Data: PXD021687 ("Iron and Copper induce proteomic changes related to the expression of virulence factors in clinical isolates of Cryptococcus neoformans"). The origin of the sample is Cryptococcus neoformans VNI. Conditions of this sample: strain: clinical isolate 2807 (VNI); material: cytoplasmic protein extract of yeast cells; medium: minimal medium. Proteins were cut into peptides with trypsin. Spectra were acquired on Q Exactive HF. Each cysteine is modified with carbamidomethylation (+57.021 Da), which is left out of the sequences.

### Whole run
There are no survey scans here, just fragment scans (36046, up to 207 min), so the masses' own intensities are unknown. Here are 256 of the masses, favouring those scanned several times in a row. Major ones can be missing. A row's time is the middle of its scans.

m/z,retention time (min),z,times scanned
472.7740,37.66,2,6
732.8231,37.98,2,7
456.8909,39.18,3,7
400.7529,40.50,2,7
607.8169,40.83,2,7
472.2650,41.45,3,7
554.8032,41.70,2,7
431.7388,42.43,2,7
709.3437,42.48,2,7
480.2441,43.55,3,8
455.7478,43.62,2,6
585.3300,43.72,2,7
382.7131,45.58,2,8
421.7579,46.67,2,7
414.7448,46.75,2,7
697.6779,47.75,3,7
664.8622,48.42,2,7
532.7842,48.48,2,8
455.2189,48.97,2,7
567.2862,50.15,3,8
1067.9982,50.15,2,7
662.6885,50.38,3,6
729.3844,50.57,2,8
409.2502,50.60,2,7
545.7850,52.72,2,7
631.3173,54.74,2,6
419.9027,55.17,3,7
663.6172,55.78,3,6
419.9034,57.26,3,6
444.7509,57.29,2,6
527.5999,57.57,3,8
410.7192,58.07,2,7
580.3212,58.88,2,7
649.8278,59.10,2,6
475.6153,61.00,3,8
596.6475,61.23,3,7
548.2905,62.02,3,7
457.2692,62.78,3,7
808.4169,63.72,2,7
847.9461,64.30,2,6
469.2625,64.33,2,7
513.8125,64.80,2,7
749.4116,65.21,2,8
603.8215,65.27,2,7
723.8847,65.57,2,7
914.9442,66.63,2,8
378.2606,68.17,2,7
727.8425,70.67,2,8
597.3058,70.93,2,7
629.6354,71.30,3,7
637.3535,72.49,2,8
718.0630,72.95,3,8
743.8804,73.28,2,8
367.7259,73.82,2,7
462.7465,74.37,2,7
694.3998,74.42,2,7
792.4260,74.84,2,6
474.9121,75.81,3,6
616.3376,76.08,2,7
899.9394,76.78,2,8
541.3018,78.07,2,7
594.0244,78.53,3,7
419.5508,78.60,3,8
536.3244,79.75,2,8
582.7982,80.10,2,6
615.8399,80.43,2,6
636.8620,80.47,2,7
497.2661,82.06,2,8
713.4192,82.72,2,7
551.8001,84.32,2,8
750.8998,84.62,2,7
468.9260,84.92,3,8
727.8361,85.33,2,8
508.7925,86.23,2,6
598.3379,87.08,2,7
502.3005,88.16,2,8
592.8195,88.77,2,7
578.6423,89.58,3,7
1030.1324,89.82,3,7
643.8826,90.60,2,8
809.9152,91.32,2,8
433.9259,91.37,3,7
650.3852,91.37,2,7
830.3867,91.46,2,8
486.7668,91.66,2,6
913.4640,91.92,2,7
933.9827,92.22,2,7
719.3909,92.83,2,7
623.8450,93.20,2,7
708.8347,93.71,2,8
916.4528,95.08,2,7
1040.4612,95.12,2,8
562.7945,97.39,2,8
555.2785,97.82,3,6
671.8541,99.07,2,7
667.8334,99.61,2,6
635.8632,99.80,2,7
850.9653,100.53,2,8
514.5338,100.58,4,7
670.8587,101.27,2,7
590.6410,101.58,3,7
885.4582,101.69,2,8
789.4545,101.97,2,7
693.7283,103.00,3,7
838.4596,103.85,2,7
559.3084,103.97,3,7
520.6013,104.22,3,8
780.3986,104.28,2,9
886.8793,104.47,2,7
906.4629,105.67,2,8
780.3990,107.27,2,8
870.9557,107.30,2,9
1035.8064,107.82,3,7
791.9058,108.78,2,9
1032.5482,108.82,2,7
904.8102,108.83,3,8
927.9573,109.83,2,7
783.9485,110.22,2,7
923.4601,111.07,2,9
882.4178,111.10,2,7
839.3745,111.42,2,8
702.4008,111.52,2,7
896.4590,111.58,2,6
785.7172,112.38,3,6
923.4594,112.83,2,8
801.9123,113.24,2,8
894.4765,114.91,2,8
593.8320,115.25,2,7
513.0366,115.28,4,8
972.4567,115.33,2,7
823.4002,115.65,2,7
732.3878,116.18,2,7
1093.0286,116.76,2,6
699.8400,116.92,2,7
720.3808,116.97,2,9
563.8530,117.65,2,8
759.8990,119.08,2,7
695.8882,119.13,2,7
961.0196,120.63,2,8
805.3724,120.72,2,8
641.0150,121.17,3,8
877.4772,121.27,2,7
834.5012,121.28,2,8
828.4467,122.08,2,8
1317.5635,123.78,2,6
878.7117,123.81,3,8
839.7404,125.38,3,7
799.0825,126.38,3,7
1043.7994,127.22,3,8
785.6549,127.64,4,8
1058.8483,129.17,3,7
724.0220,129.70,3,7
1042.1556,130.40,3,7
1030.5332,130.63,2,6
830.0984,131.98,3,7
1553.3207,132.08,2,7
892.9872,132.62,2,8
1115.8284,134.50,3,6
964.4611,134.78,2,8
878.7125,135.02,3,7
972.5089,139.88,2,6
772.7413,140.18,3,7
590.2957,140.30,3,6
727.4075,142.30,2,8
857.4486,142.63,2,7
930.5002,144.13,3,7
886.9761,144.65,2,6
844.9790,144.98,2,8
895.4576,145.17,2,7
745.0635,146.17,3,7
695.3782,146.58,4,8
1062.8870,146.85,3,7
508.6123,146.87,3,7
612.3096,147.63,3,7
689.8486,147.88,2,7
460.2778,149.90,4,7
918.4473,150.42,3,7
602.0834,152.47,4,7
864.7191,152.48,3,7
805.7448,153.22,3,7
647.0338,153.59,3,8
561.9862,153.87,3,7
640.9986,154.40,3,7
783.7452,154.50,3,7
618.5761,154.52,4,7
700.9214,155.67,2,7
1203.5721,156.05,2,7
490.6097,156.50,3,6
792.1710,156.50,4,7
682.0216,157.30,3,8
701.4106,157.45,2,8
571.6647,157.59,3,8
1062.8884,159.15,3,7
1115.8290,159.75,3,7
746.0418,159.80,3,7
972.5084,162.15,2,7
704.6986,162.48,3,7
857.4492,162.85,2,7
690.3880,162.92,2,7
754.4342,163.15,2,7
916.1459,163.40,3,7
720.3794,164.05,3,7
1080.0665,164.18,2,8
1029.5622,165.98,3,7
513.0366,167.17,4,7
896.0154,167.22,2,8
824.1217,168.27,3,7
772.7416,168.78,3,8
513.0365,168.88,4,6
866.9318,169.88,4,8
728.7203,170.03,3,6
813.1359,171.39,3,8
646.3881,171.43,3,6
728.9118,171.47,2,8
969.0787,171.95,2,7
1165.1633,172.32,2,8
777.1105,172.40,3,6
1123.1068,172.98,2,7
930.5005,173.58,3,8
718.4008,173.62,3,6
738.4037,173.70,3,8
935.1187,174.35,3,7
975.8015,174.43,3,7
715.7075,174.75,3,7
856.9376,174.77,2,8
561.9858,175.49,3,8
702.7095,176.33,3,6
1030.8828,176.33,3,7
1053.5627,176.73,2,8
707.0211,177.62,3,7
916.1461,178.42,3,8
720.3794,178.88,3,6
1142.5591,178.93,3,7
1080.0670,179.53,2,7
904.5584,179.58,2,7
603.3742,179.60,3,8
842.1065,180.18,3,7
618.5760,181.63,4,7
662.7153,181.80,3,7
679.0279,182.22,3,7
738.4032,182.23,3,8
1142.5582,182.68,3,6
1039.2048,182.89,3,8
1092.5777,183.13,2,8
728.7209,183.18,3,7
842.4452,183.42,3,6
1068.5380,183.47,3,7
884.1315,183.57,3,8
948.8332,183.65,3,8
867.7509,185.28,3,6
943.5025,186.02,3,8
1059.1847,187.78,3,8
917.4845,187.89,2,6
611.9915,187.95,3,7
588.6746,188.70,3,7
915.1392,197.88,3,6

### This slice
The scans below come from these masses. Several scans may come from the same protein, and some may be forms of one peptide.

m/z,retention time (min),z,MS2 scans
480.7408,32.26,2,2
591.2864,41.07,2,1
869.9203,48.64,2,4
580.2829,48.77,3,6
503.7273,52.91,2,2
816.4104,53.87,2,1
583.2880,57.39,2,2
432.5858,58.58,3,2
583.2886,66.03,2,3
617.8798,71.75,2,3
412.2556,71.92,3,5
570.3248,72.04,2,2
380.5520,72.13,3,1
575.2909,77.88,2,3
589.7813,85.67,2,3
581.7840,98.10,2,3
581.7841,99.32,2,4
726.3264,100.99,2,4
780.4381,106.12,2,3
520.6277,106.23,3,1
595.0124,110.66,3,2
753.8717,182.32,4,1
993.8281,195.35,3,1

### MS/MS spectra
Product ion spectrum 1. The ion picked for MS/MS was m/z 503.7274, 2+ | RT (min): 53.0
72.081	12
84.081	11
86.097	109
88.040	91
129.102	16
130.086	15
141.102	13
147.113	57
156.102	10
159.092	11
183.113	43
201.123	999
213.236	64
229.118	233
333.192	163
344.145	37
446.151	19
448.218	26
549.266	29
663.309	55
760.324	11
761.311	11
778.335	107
Assignment: DLDNTDWK
Estimated confidence: secure
Peak annotations: a2 = 201.12; b2 = 229.12; y2 = 333.19; L/I immonium = 86.10; y6 = 778.34; a1 = 88.04; y1 = 147.11; y5 = 663.31; b3 = 344.15; y4 = 549.27; y3 = 448.22; internal DNTD = 446.15; y1-H2O = 129.10; y1-NH3 = 130.09; y6-NH3 = 761.31; y6-H2O = 760.32; W immonium = 159.09; K-NH3 immonium = 84.08

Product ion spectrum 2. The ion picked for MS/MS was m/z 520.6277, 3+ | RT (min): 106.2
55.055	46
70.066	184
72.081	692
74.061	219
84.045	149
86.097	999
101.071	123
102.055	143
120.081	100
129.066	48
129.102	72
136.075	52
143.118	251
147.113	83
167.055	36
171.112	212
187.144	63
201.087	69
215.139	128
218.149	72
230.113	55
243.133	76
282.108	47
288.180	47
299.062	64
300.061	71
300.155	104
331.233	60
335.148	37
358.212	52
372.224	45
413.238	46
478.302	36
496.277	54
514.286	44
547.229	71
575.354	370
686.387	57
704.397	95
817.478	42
Assignment: VAEITQTLEPFLAK
Estimated confidence: secure
Peak annotations: L/I immonium = 86.10; V immonium = 72.08; y5 = 575.35; a2 = 143.12; y1²⁺ = 74.06; b2 = 171.11; P immonium = 70.07; E-H2O immonium = 84.05; E immonium = 102.06; internal IT = 215.14; Q immonium = 101.07; b3 = 300.16; F immonium = 120.08; y6 = 704.40; y1 = 147.11; internal EI = 243.13; y2 = 218.15; y1-H2O = 129.10; internal AE = 201.09; internal IT-CO = 187.14; y3 = 331.23; y6-H2O = 686.39; internal TQ = 230.11; b5-H2O = 496.28; internal PFL = 358.21; y5²⁺ = 288.18; b4 = 413.24; b5 = 514.29; y7 = 817.48; y4 = 478.30

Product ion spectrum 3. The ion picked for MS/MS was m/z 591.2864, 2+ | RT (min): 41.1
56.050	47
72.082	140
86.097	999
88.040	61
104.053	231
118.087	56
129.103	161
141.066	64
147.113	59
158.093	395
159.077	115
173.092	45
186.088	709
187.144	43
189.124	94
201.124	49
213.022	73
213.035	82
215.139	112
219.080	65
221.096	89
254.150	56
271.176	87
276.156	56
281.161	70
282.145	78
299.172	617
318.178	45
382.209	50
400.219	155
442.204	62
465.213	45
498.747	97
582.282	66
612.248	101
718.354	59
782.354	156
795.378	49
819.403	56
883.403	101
Assignment: NALTGLM[Oxidation]M[Oxidation]GGGK
Estimated confidence: secure
Peak annotations: L/I immonium = 86.10; b2 = 186.09; b3 = 299.17; a2 = 158.09; M immonium = 104.05; y1-H2O = 129.10; y8 = 782.35; b4 = 400.22; internal TG = 159.08; internal LT = 215.14; y6 = 612.25; y9 = 883.40; y10²⁺ = 498.75; a3 = 271.18; b3-NH3 = 282.15; b3-H2O = 281.16; prec-H2O²⁺ = 582.28; internal TG-H2O = 141.07; y9²⁺ = 442.20; y1 = 147.11; y8-CH4SO = 718.35; y9-CH4SO = 819.40; b4-H2O = 382.21; y5 = 465.21; y4 = 318.18; internal LT-CO = 187.14

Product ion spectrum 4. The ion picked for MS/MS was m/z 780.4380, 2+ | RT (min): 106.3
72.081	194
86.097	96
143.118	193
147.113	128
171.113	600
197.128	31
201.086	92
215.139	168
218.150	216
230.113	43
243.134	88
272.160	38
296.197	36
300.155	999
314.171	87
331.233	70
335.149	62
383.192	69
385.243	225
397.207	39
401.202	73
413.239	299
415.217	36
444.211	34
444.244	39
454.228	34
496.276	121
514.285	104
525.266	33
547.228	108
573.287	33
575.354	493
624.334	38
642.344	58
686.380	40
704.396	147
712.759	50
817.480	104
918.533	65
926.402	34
Same neutral mass as scan 2, at another charge and at about the same time. Shared peaks include that scan's b4, b5, y1, y2, y3, y5, y6 and y7.
Assignment: VAEITQTLEPFLAK
Estimated confidence: secure
Peak annotations: b3 = 300.16; b2 = 171.11; y5 = 575.35; b4 = 413.24; a4 = 385.24; y2 = 218.15; V immonium = 72.08; a2 = 143.12; internal IT = 215.14; y6 = 704.40; y1 = 147.11; b5-H2O = 496.28; y7 = 817.48; b5 = 514.29; L/I immonium = 86.10; internal AE = 201.09; internal EI = 243.13; internal AEI = 314.17; y3 = 331.23; y8 = 918.53; b6 = 642.34; internal TQ = 230.11; y6-H2O = 686.38; internal ITQT = 444.24; a3 = 272.16; b6-H2O = 624.33; internal AEIT = 415.22; internal IT-H2O = 197.13

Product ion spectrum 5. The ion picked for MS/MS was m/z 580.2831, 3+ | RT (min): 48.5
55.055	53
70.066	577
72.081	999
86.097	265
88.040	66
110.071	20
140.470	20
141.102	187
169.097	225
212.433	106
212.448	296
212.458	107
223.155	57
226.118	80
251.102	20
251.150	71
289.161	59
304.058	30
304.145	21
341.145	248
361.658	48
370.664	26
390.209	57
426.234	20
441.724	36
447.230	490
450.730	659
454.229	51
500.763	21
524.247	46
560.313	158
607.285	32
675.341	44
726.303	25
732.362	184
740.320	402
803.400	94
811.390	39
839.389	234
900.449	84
Assignment: HIGTDTDVPAGDIGTGGR
Estimated confidence: secure
Peak annotations: V immonium = 72.08; y10²⁺ = 450.73; P immonium = 70.07; y5 = 447.23; b7 = 740.32; L/I immonium = 86.10; internal PAGD = 341.15; b8 = 839.39; internal PA = 169.10; internal PA-CO = 141.10; y8 = 732.36; y6 = 560.31; y9 = 803.40; y10 = 900.45; internal PAG = 226.12; b2 = 251.15; D immonium = 88.04; y3 = 289.16; y4 = 390.21; a2 = 223.16; internal PAGDI = 454.23; b7-H2O²⁺ = 361.66; b5 = 524.25; y7 = 675.34; a8 = 811.39; y10-H2O²⁺ = 441.72; b6-H2O = 607.29; b7²⁺ = 370.66; b6-H2O²⁺ = 304.15; H immonium = 110.07

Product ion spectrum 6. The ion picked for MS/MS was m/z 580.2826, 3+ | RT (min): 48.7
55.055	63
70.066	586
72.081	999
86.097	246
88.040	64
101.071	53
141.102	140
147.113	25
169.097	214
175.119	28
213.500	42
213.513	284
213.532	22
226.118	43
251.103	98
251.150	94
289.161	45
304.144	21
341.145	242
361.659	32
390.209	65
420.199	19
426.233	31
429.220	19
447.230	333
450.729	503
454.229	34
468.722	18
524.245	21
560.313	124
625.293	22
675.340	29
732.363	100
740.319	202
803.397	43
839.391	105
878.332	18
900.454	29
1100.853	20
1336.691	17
Same precursor as scan 5 and at about the same time. Shared peaks include scan 5's y4, y5, y6, y7, y8, y9, y10 and y10²⁺.
Assignment: HIGTDTDVPAGDIGTGGR
Estimated confidence: secure
Peak annotations: V immonium = 72.08; P immonium = 70.07; y10²⁺ = 450.73; y5 = 447.23; L/I immonium = 86.10; internal PAGD = 341.15; internal PA = 169.10; b7 = 740.32; internal PA-CO = 141.10; y6 = 560.31; b8 = 839.39; y8 = 732.36; b2 = 251.15; y4 = 390.21; D immonium = 88.04; y3 = 289.16; internal PAG = 226.12; y9 = 803.40; internal PAGDI = 454.23; b7-H2O²⁺ = 361.66; y7 = 675.34; y10 = 900.45; y1 = 175.12; b6 = 625.29; b6-H2O²⁺ = 304.14; b5 = 524.25; y5-H2O = 429.22; b8²⁺ = 420.20; b9²⁺ = 468.72

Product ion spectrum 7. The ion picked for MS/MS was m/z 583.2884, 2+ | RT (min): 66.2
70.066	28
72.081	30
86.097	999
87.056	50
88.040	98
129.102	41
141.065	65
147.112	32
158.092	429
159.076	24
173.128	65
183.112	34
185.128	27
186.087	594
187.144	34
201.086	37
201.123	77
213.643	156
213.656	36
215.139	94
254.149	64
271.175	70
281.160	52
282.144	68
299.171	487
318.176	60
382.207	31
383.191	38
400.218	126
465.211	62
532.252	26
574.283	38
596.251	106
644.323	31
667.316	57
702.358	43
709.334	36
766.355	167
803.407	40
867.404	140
Compared with scan 3, this peptide measures about 16.00 Da lighter. Recurring here: scan 3's b2, b3, b4, y1, y4 and y5. Moved by the same mass: that scan's y6 to 596.25, y8 to 766.36, y9 to 867.40.
Assignment: NALTGLMM[Oxidation]GGGK
Estimated confidence: probable
Peak annotations: L/I immonium = 86.10; b2 = 186.09; b3 = 299.17; a2 = 158.09; y8 = 766.36; y9 = 867.40; b4 = 400.22; y6 = 596.25; internal LT = 215.14; a3 = 271.18; b3-NH3 = 282.14; internal TG-H2O = 141.07; y5 = 465.21; y4 = 318.18; b3-H2O = 281.16; a1 = 87.06; y8-CH4SO = 702.36; y1-H2O = 129.10; y9-CH4SO = 803.41; b4-NH3 = 383.19; prec-H2O²⁺ = 574.28; y7 = 709.33; internal LT-CO = 187.14; y1 = 147.11; b4-H2O = 382.21; internal AL = 185.13; y6-CH4SO = 532.25; internal TG = 159.08

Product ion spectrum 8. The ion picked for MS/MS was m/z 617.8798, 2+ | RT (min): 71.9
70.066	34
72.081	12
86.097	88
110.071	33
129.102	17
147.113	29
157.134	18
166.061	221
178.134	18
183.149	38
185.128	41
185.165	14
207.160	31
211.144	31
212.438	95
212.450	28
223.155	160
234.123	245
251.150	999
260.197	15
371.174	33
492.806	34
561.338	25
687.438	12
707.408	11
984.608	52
Assignment: LHPTVNLSILK
Estimated confidence: secure
Peak annotations: b2 = 251.15; a2 = 223.16; L/I immonium = 86.10; y9 = 984.61; y9²⁺ = 492.81; P immonium = 70.07; H immonium = 110.07; y1 = 147.11; y10²⁺ = 561.34; y1-H2O = 129.10; y2 = 260.20; V immonium = 72.08; y6 = 687.44

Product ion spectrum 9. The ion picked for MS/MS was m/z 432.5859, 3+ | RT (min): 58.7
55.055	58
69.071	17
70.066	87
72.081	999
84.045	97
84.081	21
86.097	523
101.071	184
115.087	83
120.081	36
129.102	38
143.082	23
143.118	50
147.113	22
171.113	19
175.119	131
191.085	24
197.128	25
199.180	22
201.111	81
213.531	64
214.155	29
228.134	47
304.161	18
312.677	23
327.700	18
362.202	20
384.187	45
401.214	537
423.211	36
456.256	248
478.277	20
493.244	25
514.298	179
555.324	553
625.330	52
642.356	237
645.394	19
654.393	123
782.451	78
Assignment: RALDVVQIPER
Estimated confidence: secure
Peak annotations: V immonium = 72.08; b5 = 555.32; y3 = 401.21; L/I immonium = 86.10; b4 = 456.26; y5 = 642.36; Q immonium = 101.07; y4 = 514.30; y1 = 175.12; b6 = 654.39; E-H2O immonium = 84.05; P immonium = 70.07; y3²⁺ = 201.11; b7 = 782.45; y5-NH3 = 625.33; internal VQ = 228.13; y3-NH3 = 384.19; y5-H2O²⁺ = 312.68; b6²⁺ = 327.70; y2 = 304.16

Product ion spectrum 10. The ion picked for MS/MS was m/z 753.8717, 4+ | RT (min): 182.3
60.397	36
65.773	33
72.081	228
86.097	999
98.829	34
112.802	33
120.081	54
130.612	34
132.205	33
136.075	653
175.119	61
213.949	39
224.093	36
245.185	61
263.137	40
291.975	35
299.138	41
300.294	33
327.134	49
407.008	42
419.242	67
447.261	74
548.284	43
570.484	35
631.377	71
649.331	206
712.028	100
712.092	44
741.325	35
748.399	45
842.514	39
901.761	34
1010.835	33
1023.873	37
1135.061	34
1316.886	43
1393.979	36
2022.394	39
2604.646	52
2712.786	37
Assignment: GADWGGSHIRPEATGYGLIYYVTEMLR
Estimated confidence: uncertain
Peak annotations: L/I immonium = 86.10; Y immonium = 136.08; V immonium = 72.08; y5 = 649.33; internal YGLI = 447.26; y3 = 419.24; y1 = 175.12; internal YY = 327.13; y6 = 748.40; y4 = 548.28; internal YY-CO = 299.14; internal YV = 263.14

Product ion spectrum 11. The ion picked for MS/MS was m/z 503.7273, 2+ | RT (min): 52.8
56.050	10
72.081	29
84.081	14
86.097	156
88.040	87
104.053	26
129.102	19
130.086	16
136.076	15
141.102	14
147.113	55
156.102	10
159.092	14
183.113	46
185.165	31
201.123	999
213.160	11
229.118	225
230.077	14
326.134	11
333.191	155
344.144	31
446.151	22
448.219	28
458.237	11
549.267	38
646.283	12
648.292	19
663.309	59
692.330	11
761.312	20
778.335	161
Same precursor as scan 1 and at about the same time. Shared peaks include scan 1's b2, b3, y1, y2, y3, y4, y5 and y6.
Assignment: DLDNTDWK
Estimated confidence: secure
Peak annotations: a2 = 201.12; b2 = 229.12; y6 = 778.34; L/I immonium = 86.10; y2 = 333.19; a1 = 88.04; y5 = 663.31; y1 = 147.11; y4 = 549.27; b3 = 344.14; y3 = 448.22; internal DNTD = 446.15; y6-NH3 = 761.31; y1-H2O = 129.10; y1-NH3 = 130.09; W immonium = 159.09; K-NH3 immonium = 84.08; internal DN = 230.08; y5-NH3 = 646.28; b3-H2O = 326.13

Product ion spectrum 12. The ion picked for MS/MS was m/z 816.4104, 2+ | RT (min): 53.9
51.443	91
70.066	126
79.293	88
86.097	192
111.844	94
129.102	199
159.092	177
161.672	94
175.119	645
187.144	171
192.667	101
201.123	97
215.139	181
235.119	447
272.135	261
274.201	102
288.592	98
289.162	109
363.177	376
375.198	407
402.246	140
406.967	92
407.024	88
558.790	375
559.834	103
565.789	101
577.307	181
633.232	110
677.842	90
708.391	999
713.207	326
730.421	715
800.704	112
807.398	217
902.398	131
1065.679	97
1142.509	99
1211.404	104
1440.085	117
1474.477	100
Assignment: VTWERDDGTVAINR
Estimated confidence: probable
Peak annotations: y7 = 730.42; y1 = 175.12; y10²⁺ = 558.79; y2-NH3 = 272.14; prec-H2O²⁺ = 807.40; L/I immonium = 86.10; W immonium = 159.09; y3 = 402.25; b7 = 902.40; y2 = 289.16; b10-NH3 = 1142.51; b2 = 201.12

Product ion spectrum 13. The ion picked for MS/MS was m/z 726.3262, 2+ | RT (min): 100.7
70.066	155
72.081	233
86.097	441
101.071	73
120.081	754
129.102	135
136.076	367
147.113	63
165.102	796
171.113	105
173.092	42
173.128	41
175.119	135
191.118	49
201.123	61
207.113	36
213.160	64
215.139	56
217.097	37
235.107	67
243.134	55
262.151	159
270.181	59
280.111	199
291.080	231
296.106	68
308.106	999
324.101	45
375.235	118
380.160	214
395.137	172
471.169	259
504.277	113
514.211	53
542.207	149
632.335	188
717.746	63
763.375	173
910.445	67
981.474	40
Assignment: FCYAFMQELSR
Estimated confidence: secure
Peak annotations: b2 = 308.11; F immonium = 120.08; L/I immonium = 86.10; Y immonium = 136.08; b3 = 471.17; a2 = 280.11; y5 = 632.34; y6 = 763.38; internal CYA = 395.14; y2 = 262.15; b4 = 542.21; y1 = 175.12; y3 = 375.24; y4 = 504.28; Q immonium = 101.07; internal CY-CO = 296.11; internal YA = 235.11; y7 = 910.45; internal LS = 201.12; internal EL-CO = 215.14; internal EL = 243.13; a4 = 514.21; internal CY = 324.10; internal LS-CO = 173.13; y8 = 981.47; internal YA-CO = 207.11

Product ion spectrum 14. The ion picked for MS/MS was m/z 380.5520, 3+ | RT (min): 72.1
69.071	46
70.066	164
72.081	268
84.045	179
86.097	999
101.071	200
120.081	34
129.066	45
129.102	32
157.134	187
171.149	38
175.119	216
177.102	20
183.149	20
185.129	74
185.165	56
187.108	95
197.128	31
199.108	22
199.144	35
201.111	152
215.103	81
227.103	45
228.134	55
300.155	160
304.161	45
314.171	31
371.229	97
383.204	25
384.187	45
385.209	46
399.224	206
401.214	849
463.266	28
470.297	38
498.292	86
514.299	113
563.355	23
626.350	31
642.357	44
Against scan 9, this peptide measures about 156.10 Da lighter. Shared peaks include scan 9's y1, y2, y3, y3²⁺, y4 and y5. Shifted by that mass: scan 9's b4 to 300.16 (b3 here), b5 to 399.22 (b4 here), b6 to 498.29 (b5 here), b7 to 626.35 (b6 here).
Assignment: ALDVVQIPER
Estimated confidence: secure
Peak annotations: L/I immonium = 86.10; y3 = 401.21; V immonium = 72.08; y1 = 175.12; b4 = 399.22; Q immonium = 101.07; a2 = 157.13; E-H2O immonium = 84.05; P immonium = 70.07; b3 = 300.16; y3²⁺ = 201.11; y4 = 514.30; a4 = 371.23; internal DV-CO = 187.11; b5 = 498.29; internal DV = 215.10; b2 = 185.13; internal VQ = 228.13; y3-NH3 = 384.19; y2 = 304.16; internal PE = 227.10; y5 = 642.36; internal VV-CO = 171.15; a5 = 470.30; internal VV = 199.14; internal DVV = 314.17; b6 = 626.35; y3-H2O = 383.20; internal PE-CO = 199.11

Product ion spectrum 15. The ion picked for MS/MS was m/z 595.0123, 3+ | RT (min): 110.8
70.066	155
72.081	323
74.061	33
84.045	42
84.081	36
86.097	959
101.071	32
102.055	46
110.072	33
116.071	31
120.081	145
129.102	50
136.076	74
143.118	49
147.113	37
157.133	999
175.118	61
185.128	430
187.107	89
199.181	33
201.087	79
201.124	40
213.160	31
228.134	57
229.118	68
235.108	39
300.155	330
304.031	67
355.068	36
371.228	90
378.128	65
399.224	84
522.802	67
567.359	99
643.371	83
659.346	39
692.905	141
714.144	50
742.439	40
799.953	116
Relative to scan 14, this peptide measures about 643.38 Da heavier. The peaks in common include that scan's b2, b3, b4 and y1. Shifted by that mass, divided by the ion's charge: scan 14's y3²⁺ to 522.80 (y8²⁺ here).
Assignment: ALDVVQIPERVLQFR
Estimated confidence: probable
Peak annotations: a2 = 157.13; L/I immonium = 86.10; b2 = 185.13; b3 = 300.16; V immonium = 72.08; P immonium = 70.07; F immonium = 120.08; y11²⁺ = 692.91; y13²⁺ = 799.95; a4 = 371.23; b4 = 399.22; y10²⁺ = 643.37; internal LD = 229.12; y8²⁺ = 522.80; y1 = 175.12; internal VQ = 228.13; E immonium = 102.06; E-H2O immonium = 84.05; internal LD-CO = 201.12; y12²⁺ = 742.44; Q immonium = 101.07; internal VL = 213.16

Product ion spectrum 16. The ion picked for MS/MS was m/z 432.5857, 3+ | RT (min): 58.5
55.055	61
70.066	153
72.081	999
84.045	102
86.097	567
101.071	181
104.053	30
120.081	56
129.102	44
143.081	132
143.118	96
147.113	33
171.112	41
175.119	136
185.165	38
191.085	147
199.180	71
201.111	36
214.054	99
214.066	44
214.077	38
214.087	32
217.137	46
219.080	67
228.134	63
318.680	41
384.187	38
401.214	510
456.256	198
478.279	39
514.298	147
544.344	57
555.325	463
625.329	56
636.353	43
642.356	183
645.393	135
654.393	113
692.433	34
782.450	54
The same precursor as scan 9 and at about the same time. Recurring here: that scan's b5, b6, b7, y1, y3, y3²⁺, y4 and y5.
Assignment: RALDVVQIPER
Estimated confidence: secure
Peak annotations: V immonium = 72.08; L/I immonium = 86.10; y3 = 401.21; b5 = 555.33; b4 = 456.26; y5 = 642.36; Q immonium = 101.07; P immonium = 70.07; y4 = 514.30; y1 = 175.12; b6 = 654.39; E-H2O immonium = 84.05; internal VQ = 228.13; y5-NH3 = 625.33; b7 = 782.45; y3-NH3 = 384.19; y3²⁺ = 201.11

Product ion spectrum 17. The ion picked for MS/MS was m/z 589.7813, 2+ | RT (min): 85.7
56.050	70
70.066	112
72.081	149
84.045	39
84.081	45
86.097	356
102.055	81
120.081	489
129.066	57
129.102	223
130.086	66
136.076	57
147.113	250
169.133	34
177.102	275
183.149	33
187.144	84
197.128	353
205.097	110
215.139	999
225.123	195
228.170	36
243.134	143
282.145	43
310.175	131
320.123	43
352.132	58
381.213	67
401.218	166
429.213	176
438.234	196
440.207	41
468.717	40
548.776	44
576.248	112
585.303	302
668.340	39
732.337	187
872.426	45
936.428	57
Assignment: EIGFM[Oxidation]FGAYK
Estimated confidence: secure
Peak annotations: a2 = 215.14; F immonium = 120.08; L/I immonium = 86.10; y5 = 585.30; internal GF-CO = 177.10; y1 = 147.11; y1-H2O = 129.10; y4 = 438.23; b2-H2O = 225.12; y6 = 732.34; b4-H2O = 429.21; b2 = 243.13; y2 = 310.18; b5-H2O = 576.25; internal GF = 205.10; a1 = 102.06; y3 = 381.21; y1-NH3 = 130.09; internal GFM[Oxidation] = 352.13; Y immonium = 136.08; y8 = 936.43; internal GA = 129.07; K-NH3 immonium = 84.08; y8-CH4SO = 872.43; b3-H2O = 282.15; y7²⁺ = 440.21; y8²⁺ = 468.72; y6-CH4SO = 668.34; E-H2O immonium = 84.05

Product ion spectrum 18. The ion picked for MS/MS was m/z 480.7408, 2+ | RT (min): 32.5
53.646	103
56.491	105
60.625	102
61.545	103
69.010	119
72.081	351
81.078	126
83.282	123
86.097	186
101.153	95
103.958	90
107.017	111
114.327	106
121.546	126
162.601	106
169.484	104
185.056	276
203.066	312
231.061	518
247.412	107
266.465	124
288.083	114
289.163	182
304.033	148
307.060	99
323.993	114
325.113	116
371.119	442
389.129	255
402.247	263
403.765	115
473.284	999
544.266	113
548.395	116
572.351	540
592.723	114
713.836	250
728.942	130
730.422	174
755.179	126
Against scan 12, the neutral mass is about 671.34 Da lighter. Shared peaks include that scan's y2, y3 and y7. Shifted by that mass: scan 12's b7 to 231.06 (b2 here).
Assignment: DDGTVAINR
Estimated confidence: secure
Peak annotations: y4 = 473.28; y5 = 572.35; b2 = 231.06; b4-H2O = 371.12; V immonium = 72.08; a2 = 203.07; y3 = 402.25; b4 = 389.13; L/I immonium = 86.10; y2 = 289.16; y7 = 730.42; b3 = 288.08

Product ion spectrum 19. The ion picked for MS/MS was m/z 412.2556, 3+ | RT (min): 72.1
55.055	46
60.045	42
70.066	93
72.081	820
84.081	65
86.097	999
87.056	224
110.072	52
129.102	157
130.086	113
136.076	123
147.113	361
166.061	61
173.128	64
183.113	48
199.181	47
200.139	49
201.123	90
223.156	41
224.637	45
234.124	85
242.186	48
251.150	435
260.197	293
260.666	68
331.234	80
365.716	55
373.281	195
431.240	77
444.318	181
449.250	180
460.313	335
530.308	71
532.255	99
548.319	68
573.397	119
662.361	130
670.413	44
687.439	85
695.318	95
The same neutral mass as scan 8, in a different charge state and at about the same time. Recurring here: that scan's b2, y1, y2 and y6.
Assignment: LHPTVNLSILK
Estimated confidence: secure
Peak annotations: L/I immonium = 86.10; V immonium = 72.08; b2 = 251.15; y1 = 147.11; y4 = 460.31; y2 = 260.20; N immonium = 87.06; y3 = 373.28; b4 = 449.25; y1-H2O = 129.10; b6 = 662.36; y5 = 573.40; y1-NH3 = 130.09; P immonium = 70.07; internal TV = 201.12; y6 = 687.44; b4-H2O = 431.24; b5-H2O = 530.31; b5 = 548.32; K-NH3 immonium = 84.08; internal TV-CO = 173.13; H immonium = 110.07; y2-H2O = 242.19; internal TV-H2O = 183.11; y6-NH3 = 670.41; S immonium = 60.05; a2 = 223.16
Looks chimeric with: M[Oxidation]RLDYVLALK/3 at m/z 413.24, with y3 = 331.23; y4 = 444.32; b4 = 532.26; b5 = 695.32

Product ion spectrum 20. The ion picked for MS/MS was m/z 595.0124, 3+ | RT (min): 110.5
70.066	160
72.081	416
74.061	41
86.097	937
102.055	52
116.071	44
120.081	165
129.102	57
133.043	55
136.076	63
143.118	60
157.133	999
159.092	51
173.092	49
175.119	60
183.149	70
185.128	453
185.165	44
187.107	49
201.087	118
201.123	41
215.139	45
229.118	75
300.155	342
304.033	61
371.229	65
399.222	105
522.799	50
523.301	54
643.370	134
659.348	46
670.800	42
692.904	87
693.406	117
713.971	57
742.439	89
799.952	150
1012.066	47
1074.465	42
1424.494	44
Same precursor as scan 15 and at about the same time. The peaks in common include scan 15's b3, b4, y1, y8²⁺, y10²⁺, y11²⁺, y12²⁺ and y13²⁺.
Assignment: ALDVVQIPERVLQFR
Estimated confidence: probable
Peak annotations: a2 = 157.13; L/I immonium = 86.10; b2 = 185.13; V immonium = 72.08; b3 = 300.16; F immonium = 120.08; P immonium = 70.07; y13²⁺ = 799.95; y10²⁺ = 643.37; y11²⁺ M+1 = 693.41; b4 = 399.22; y12²⁺ = 742.44; y11²⁺ = 692.90; internal LD = 229.12; a4 = 371.23; y1 = 175.12; y8²⁺ M+1 = 523.30; E immonium = 102.06; y8²⁺ = 522.80; internal LD-CO = 201.12

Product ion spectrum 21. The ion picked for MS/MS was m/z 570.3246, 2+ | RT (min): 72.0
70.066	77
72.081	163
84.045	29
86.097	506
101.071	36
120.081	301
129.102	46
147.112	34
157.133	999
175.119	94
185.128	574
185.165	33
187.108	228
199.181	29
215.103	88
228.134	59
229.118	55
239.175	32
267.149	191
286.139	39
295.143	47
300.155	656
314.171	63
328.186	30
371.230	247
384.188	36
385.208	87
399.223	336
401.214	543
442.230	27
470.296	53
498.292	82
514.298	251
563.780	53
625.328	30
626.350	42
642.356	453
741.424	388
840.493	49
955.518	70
Same neutral mass as scan 14, at another charge and at about the same time. The peaks in common include scan 14's b3, b4, b5, b6, y1, y3, y4 and y5.
Assignment: ALDVVQIPER
Estimated confidence: secure
Peak annotations: a2 = 157.13; b3 = 300.16; b2 = 185.13; y3 = 401.21; L/I immonium = 86.10; y5 = 642.36; y6 = 741.42; b4 = 399.22; y4 = 514.30; a4 = 371.23; internal DV-CO = 187.11; V immonium = 72.08; y1 = 175.12; internal DV = 215.10; b5 = 498.29; P immonium = 70.07; y8 = 955.52; internal DVV = 314.17; internal VQ = 228.13; internal LD = 229.12; a5 = 470.30; y7 = 840.49; b6 = 626.35; Q immonium = 101.07; y3-NH3 = 384.19; internal LDV = 328.19; y5-NH3 = 625.33; E-H2O immonium = 84.05; internal DVVQ = 442.23

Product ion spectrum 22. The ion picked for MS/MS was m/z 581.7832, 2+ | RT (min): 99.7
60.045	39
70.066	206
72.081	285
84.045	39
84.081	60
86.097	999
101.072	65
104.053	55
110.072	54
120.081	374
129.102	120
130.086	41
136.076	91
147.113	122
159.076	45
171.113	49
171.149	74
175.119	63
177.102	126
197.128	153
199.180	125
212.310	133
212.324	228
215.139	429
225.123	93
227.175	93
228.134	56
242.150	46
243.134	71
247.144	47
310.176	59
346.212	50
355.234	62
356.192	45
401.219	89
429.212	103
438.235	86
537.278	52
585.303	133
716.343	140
Against scan 17, this peptide measures about 16.00 Da lighter. Shared peaks include scan 17's b2, y1, y2, y4 and y5. Moved by the same mass: that scan's y6 to 716.34.
Assignment: EIGFMFGAYK
Estimated confidence: secure
Peak annotations: L/I immonium = 86.10; a2 = 215.14; F immonium = 120.08; y6 = 716.34; y5 = 585.30; y1 = 147.11; y1-H2O = 129.10; b4-H2O = 429.21; b2-H2O = 225.12; Y immonium = 136.08; y4 = 438.24; b2 = 243.13; K-NH3 immonium = 84.08; y2 = 310.18; M immonium = 104.05; internal IG = 171.11; y1-NH3 = 130.09; E-H2O immonium = 84.05

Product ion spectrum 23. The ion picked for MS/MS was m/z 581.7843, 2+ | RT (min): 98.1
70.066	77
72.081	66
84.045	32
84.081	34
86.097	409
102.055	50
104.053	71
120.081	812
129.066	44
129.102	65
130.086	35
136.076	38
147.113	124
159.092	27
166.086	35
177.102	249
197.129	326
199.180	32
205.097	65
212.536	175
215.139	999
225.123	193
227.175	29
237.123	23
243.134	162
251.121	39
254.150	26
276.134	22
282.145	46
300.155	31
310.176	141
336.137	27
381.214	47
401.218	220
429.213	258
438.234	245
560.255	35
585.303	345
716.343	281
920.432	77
The same precursor as scan 22, but 2 min earlier. Shared peaks include that scan's b2, y1, y2, y4, y5 and y6.
Assignment: EIGFMFGAYK
Estimated confidence: secure
Peak annotations: a2 = 215.14; F immonium = 120.08; L/I immonium = 86.10; y5 = 585.30; y6 = 716.34; b4-H2O = 429.21; internal GF-CO = 177.10; y4 = 438.23; b2-H2O = 225.12; b2 = 243.13; y2 = 310.18; y1 = 147.11; y8 = 920.43; M immonium = 104.05; internal GF = 205.10; y1-H2O = 129.10; a1 = 102.06; y3 = 381.21; b3-H2O = 282.15; internal GA = 129.07; Y immonium = 136.08; y1-NH3 = 130.09; b5-H2O = 560.26; K-NH3 immonium = 84.08; E-H2O immonium = 84.05; b3 = 300.16; internal GFM = 336.14; internal FGA = 276.13

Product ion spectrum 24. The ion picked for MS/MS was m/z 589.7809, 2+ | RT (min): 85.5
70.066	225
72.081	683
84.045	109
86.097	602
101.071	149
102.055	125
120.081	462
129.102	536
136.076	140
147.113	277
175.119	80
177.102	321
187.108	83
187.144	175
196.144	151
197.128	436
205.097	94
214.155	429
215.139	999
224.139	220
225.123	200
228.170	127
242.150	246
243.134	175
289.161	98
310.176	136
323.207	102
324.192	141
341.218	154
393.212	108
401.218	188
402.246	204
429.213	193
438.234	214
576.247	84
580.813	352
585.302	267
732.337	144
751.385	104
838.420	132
Same precursor as scan 17 and at about the same time. Recurring here: that scan's b2, y1, y2, y4, y5 and y6.
Assignment: EIGFM[Oxidation]FGAYK
Estimated confidence: secure
Peak annotations: a2 = 215.14; L/I immonium = 86.10; y1-H2O = 129.10; F immonium = 120.08; internal GF-CO = 177.10; y1 = 147.11; y5 = 585.30; y4 = 438.23; b2-H2O = 225.12; b4-H2O = 429.21; b2 = 243.13; y6 = 732.34; Y immonium = 136.08; y2 = 310.18; a1 = 102.06; E-H2O immonium = 84.05; internal GF = 205.10; b5-H2O = 576.25
Looks chimeric with: QLVSYWLNR/2 at m/z 589.82, with y1 = 175.12; b2 = 242.15; y2 = 289.16; b3 = 341.22; y3 = 402.25; y5 = 751.39; y6 = 838.42

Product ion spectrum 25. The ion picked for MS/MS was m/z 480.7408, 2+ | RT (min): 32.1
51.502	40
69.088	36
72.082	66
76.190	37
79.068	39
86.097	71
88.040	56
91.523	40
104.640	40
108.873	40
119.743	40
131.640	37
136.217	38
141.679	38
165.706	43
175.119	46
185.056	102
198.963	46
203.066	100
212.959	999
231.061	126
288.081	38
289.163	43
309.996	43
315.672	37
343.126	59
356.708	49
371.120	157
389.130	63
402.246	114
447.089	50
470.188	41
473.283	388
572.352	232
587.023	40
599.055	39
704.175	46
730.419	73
Same precursor as scan 18 and at about the same time. Recurring here: that scan's b2, b3, b4, y2, y3, y4, y5 and y7.
Assignment: DDGTVAINR
Estimated confidence: secure
Peak annotations: y4 = 473.28; y5 = 572.35; b4-H2O = 371.12; b2 = 231.06; y3 = 402.25; a2 = 203.07; y7 = 730.42; L/I immonium = 86.10; V immonium = 72.08; b4 = 389.13; a1 = 88.04; y7-H2O²⁺ = 356.71; y1 = 175.12; y2 = 289.16; b5-H2O = 470.19; b3 = 288.08

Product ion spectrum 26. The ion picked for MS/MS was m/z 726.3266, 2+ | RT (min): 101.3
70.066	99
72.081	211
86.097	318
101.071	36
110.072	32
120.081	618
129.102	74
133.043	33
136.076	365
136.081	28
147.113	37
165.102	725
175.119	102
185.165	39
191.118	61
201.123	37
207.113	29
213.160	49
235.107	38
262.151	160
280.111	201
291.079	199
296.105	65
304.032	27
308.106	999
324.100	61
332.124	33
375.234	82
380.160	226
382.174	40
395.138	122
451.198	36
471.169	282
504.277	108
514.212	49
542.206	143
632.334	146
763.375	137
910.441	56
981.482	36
The same precursor as scan 13. Recurring here: scan 13's y1, y2, y3, y4, y5, y6, y7 and y8.
Assignment: FCYAFMQELSR
Estimated confidence: secure
Peak annotations: b2 = 308.11; F immonium = 120.08; Y immonium = 136.08; L/I immonium = 86.10; b3 = 471.17; a2 = 280.11; y2 = 262.15; y5 = 632.33; b4 = 542.21; y6 = 763.38; internal CYA = 395.14; y4 = 504.28; y1 = 175.12; y3 = 375.23; internal CY-CO = 296.11; internal CY = 324.10; y7 = 910.44; a4 = 514.21; internal YAF = 382.17; internal YA = 235.11; internal LS = 201.12; y8 = 981.48; Q immonium = 101.07; C(cam) immonium = 133.04; internal YA-CO = 207.11

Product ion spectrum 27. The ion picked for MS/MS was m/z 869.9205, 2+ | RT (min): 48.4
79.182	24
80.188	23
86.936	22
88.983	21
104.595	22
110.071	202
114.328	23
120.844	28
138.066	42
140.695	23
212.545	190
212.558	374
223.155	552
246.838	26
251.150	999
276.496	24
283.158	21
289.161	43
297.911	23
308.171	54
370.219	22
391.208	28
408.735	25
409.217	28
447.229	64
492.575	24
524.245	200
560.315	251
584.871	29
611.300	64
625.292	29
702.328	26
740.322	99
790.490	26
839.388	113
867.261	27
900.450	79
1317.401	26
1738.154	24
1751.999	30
Same neutral mass as scan 6, in a different charge state and at about the same time. The peaks in common include that scan's b5, b6, b7, b8, y3, y5, y6 and y10.
Assignment: HIGTDTDVPAGDIGTGGR
Estimated confidence: secure
Peak annotations: b2 = 251.15; a2 = 223.16; y6 = 560.32; H immonium = 110.07; b5 = 524.25; b8 = 839.39; b7 = 740.32; y10 = 900.45; y5 = 447.23; b3 = 308.17; y3 = 289.16; b6 = 625.29; b4 = 409.22; b4-H2O = 391.21

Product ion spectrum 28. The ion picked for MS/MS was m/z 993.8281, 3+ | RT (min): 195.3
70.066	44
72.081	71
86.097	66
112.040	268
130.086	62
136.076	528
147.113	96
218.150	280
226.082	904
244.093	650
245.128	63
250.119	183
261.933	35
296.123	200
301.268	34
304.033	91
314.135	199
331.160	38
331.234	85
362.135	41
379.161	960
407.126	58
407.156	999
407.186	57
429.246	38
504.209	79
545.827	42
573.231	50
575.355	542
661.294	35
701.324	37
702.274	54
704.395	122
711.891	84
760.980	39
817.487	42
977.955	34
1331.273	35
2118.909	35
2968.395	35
Relative to scan 4, the neutral mass is about 1419.60 Da heavier. The peaks in common include scan 4's y1, y2, y3, y5, y6 and y7.
Assignment: [Acetyl]-SNYPSEPEFQQAVAEITQTLEPFLAK
Estimated confidence: probable
Peak annotations: b3 = 407.16; a3 = 379.16; b2-H2O = 226.08; b2 = 244.09; y5 = 575.36; Y immonium = 136.08; y2 = 218.15; internal PSE-H2O = 296.12; internal PSE = 314.14; y6 = 704.40; y1 = 147.11; y3 = 331.23; b4 = 504.21; V immonium = 72.08; L/I immonium = 86.10; internal PF = 245.13; y1-NH3 = 130.09; b6-H2O = 702.27; b5-H2O = 573.23; P immonium = 70.07; y7 = 817.49; internal TQT = 331.16; internal PEFQQA = 701.32

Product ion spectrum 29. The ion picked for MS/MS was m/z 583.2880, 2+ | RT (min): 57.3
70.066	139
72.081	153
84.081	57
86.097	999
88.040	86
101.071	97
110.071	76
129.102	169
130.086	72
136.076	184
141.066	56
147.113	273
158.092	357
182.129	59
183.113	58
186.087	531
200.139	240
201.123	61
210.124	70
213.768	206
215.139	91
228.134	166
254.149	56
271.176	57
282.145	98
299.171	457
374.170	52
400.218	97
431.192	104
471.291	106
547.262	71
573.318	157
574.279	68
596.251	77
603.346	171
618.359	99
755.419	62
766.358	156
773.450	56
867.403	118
Assignment: NALTGLM[Oxidation]MGGGK
Estimated confidence: uncertain
Other possibilities: NALTGLMM[Oxidation]GGGK (uncertain)
The peaks do not settle the modification site.
Peak annotations (best match): L/I immonium = 86.10; b2 = 186.09; b3 = 299.17; a2 = 158.09; y1 = 147.11; y1-H2O = 129.10; y8 = 766.36; y9 = 867.40; b3-NH3 = 282.15; b4 = 400.22; internal LT = 215.14; y6 = 596.25; y1-NH3 = 130.09; prec-H2O²⁺ = 574.28; a3 = 271.18; K-NH3 immonium = 84.08

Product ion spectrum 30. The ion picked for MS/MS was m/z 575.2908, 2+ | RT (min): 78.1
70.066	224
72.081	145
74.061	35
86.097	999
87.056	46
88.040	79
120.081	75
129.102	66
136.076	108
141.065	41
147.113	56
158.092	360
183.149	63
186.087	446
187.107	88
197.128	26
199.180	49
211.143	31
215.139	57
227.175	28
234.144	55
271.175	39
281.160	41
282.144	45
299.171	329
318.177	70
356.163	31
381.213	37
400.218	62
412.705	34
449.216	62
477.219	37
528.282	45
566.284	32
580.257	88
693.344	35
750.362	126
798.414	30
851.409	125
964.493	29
Compared with scan 7, this peptide measures about 16.00 Da lighter. Shared peaks include that scan's b2, b3, b4, y1 and y4. Shifted by that mass: scan 7's y5 to 449.22, y6 to 580.26, y7 to 693.34, y8 to 750.36, y9 to 851.41.
Assignment: NALTGLMMGGGK
Estimated confidence: secure
Peak annotations: L/I immonium = 86.10; b2 = 186.09; a2 = 158.09; b3 = 299.17; y8 = 750.36; y9 = 851.41; y2-NH3 = 187.11; y6 = 580.26; y4 = 318.18; y1-H2O = 129.10; y5 = 449.22; b4 = 400.22; internal LT = 215.14; y1 = 147.11; a1 = 87.06; b3-NH3 = 282.14; b3-H2O = 281.16; a3 = 271.18; T immonium = 74.06; y7 = 693.34; prec-H2O²⁺ = 566.28; y10 = 964.49; internal LT-H2O = 197.13

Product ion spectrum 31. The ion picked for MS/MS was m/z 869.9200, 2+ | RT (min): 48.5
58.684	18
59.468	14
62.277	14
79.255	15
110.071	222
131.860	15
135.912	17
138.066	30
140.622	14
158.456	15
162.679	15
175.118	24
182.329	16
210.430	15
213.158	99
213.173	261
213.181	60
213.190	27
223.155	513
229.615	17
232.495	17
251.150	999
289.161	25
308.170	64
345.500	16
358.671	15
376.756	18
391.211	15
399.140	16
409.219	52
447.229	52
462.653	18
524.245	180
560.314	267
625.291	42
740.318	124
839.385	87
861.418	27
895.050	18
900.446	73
Same neutral mass as scan 6, in a different charge state and at about the same time. Shared peaks include scan 6's b6, b7, b8, y1, y3, y5, y6 and y10.
Assignment: HIGTDTDVPAGDIGTGGR
Estimated confidence: secure
Peak annotations: b2 = 251.15; a2 = 223.16; y6 = 560.31; H immonium = 110.07; b5 = 524.25; b7 = 740.32; b8 = 839.39; y10 = 900.45; b3 = 308.17; y5 = 447.23; b4 = 409.22; b6 = 625.29; y3 = 289.16; y1 = 175.12; b4-H2O = 391.21

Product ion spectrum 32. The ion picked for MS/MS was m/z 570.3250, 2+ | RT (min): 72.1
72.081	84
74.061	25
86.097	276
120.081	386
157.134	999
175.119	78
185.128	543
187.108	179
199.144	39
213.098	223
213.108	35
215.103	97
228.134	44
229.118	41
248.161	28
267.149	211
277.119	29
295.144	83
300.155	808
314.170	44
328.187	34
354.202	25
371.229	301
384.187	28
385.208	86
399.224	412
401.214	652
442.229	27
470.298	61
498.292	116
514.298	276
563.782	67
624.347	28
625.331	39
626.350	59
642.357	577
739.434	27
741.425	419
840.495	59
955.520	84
Same precursor as scan 21 and at about the same time. Shared peaks include that scan's b6, y1, y3, y4, y5, y6, y7 and y8.
Assignment: ALDVVQIPER
Estimated confidence: secure
Peak annotations: a2 = 157.13; b3 = 300.16; y3 = 401.21; y5 = 642.36; b2 = 185.13; y6 = 741.43; b4 = 399.22; a4 = 371.23; L/I immonium = 86.10; y4 = 514.30; internal DV-CO = 187.11; b5 = 498.29; internal DV = 215.10; y8 = 955.52; V immonium = 72.08; y1 = 175.12; a5 = 470.30; b6 = 626.35; y7 = 840.50; internal VQ = 228.13; internal DVV = 314.17; internal LD = 229.12; internal VV = 199.14; y5-NH3 = 625.33; internal LDV = 328.19; y3-NH3 = 384.19; y5-H2O = 624.35; b7 = 739.43; internal DVVQ = 442.23

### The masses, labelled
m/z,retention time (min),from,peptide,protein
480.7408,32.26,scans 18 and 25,DDGTVAINR,Glutamate dehydrogenase (J9VTK1)
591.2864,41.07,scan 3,NALTGLM[Oxidation]M[Oxidation]GGGK,Glutamate dehydrogenase (J9VTK1)
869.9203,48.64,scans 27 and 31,HIGTDTDVPAGDIGTGGR,Glutamate dehydrogenase (J9VTK1)
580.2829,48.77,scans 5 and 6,HIGTDTDVPAGDIGTGGR,Glutamate dehydrogenase (J9VTK1)
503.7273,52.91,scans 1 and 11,DLDNTDWK,Glutamate dehydrogenase (J9VTK1)
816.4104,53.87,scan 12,VTWERDDGTVAINR,Glutamate dehydrogenase (J9VTK1)
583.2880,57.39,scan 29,NALTGLM[Oxidation]MGGGK (site uncertain),Glutamate dehydrogenase (J9VTK1)
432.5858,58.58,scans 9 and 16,RALDVVQIPER,Glutamate dehydrogenase (J9VTK1)
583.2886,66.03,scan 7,NALTGLMM[Oxidation]GGGK,Glutamate dehydrogenase (J9VTK1)
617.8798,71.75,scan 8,LHPTVNLSILK,Glutamate dehydrogenase (J9VTK1)
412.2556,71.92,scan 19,LHPTVNLSILK,Glutamate dehydrogenase (J9VTK1)
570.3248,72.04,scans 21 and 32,ALDVVQIPER,Glutamate dehydrogenase (J9VTK1)
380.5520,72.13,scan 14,ALDVVQIPER,Glutamate dehydrogenase (J9VTK1)
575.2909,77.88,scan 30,NALTGLMMGGGK,Glutamate dehydrogenase (J9VTK1)
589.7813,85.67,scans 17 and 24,EIGFM[Oxidation]FGAYK,Glutamate dehydrogenase (J9VTK1)
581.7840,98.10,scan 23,EIGFMFGAYK,Glutamate dehydrogenase (J9VTK1)
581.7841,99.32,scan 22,EIGFMFGAYK,Glutamate dehydrogenase (J9VTK1)
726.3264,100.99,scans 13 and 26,FCYAFMQELSR,Glutamate dehydrogenase (J9VTK1)
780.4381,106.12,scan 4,VAEITQTLEPFLAK,Glutamate dehydrogenase (J9VTK1)
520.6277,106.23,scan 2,VAEITQTLEPFLAK,Glutamate dehydrogenase (J9VTK1)
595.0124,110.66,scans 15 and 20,ALDVVQIPERVLQFR,Glutamate dehydrogenase (J9VTK1)
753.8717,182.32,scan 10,GADWGGSHIRPEATGYGLIYYVTEMLR (uncertain),"Glutamate dehydrogenase (J9VTK1), if the peptide is right"
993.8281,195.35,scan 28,[Acetyl]-SNYPSEPEFQQAVAEITQTLEPFLAK,Glutamate dehydrogenase (J9VTK1)

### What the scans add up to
- Scans 1, 2, 3, 4, 5, 6, 7, 8, 9, 11, 12, 13, 14, 15, 16, 17, 18, 19, 20, 21, 22, 23, 24, 25, 26, 27, 28, 29, 30, 31 and 32: 13 peptides of Glutamate dehydrogenase (CNAG_01577, J9VTK1). These scans cover residues 2-27, 33-62, 81-91, 101-112, 130-168 and 209-216 of its 451 residues. Scan 10 may belong here too.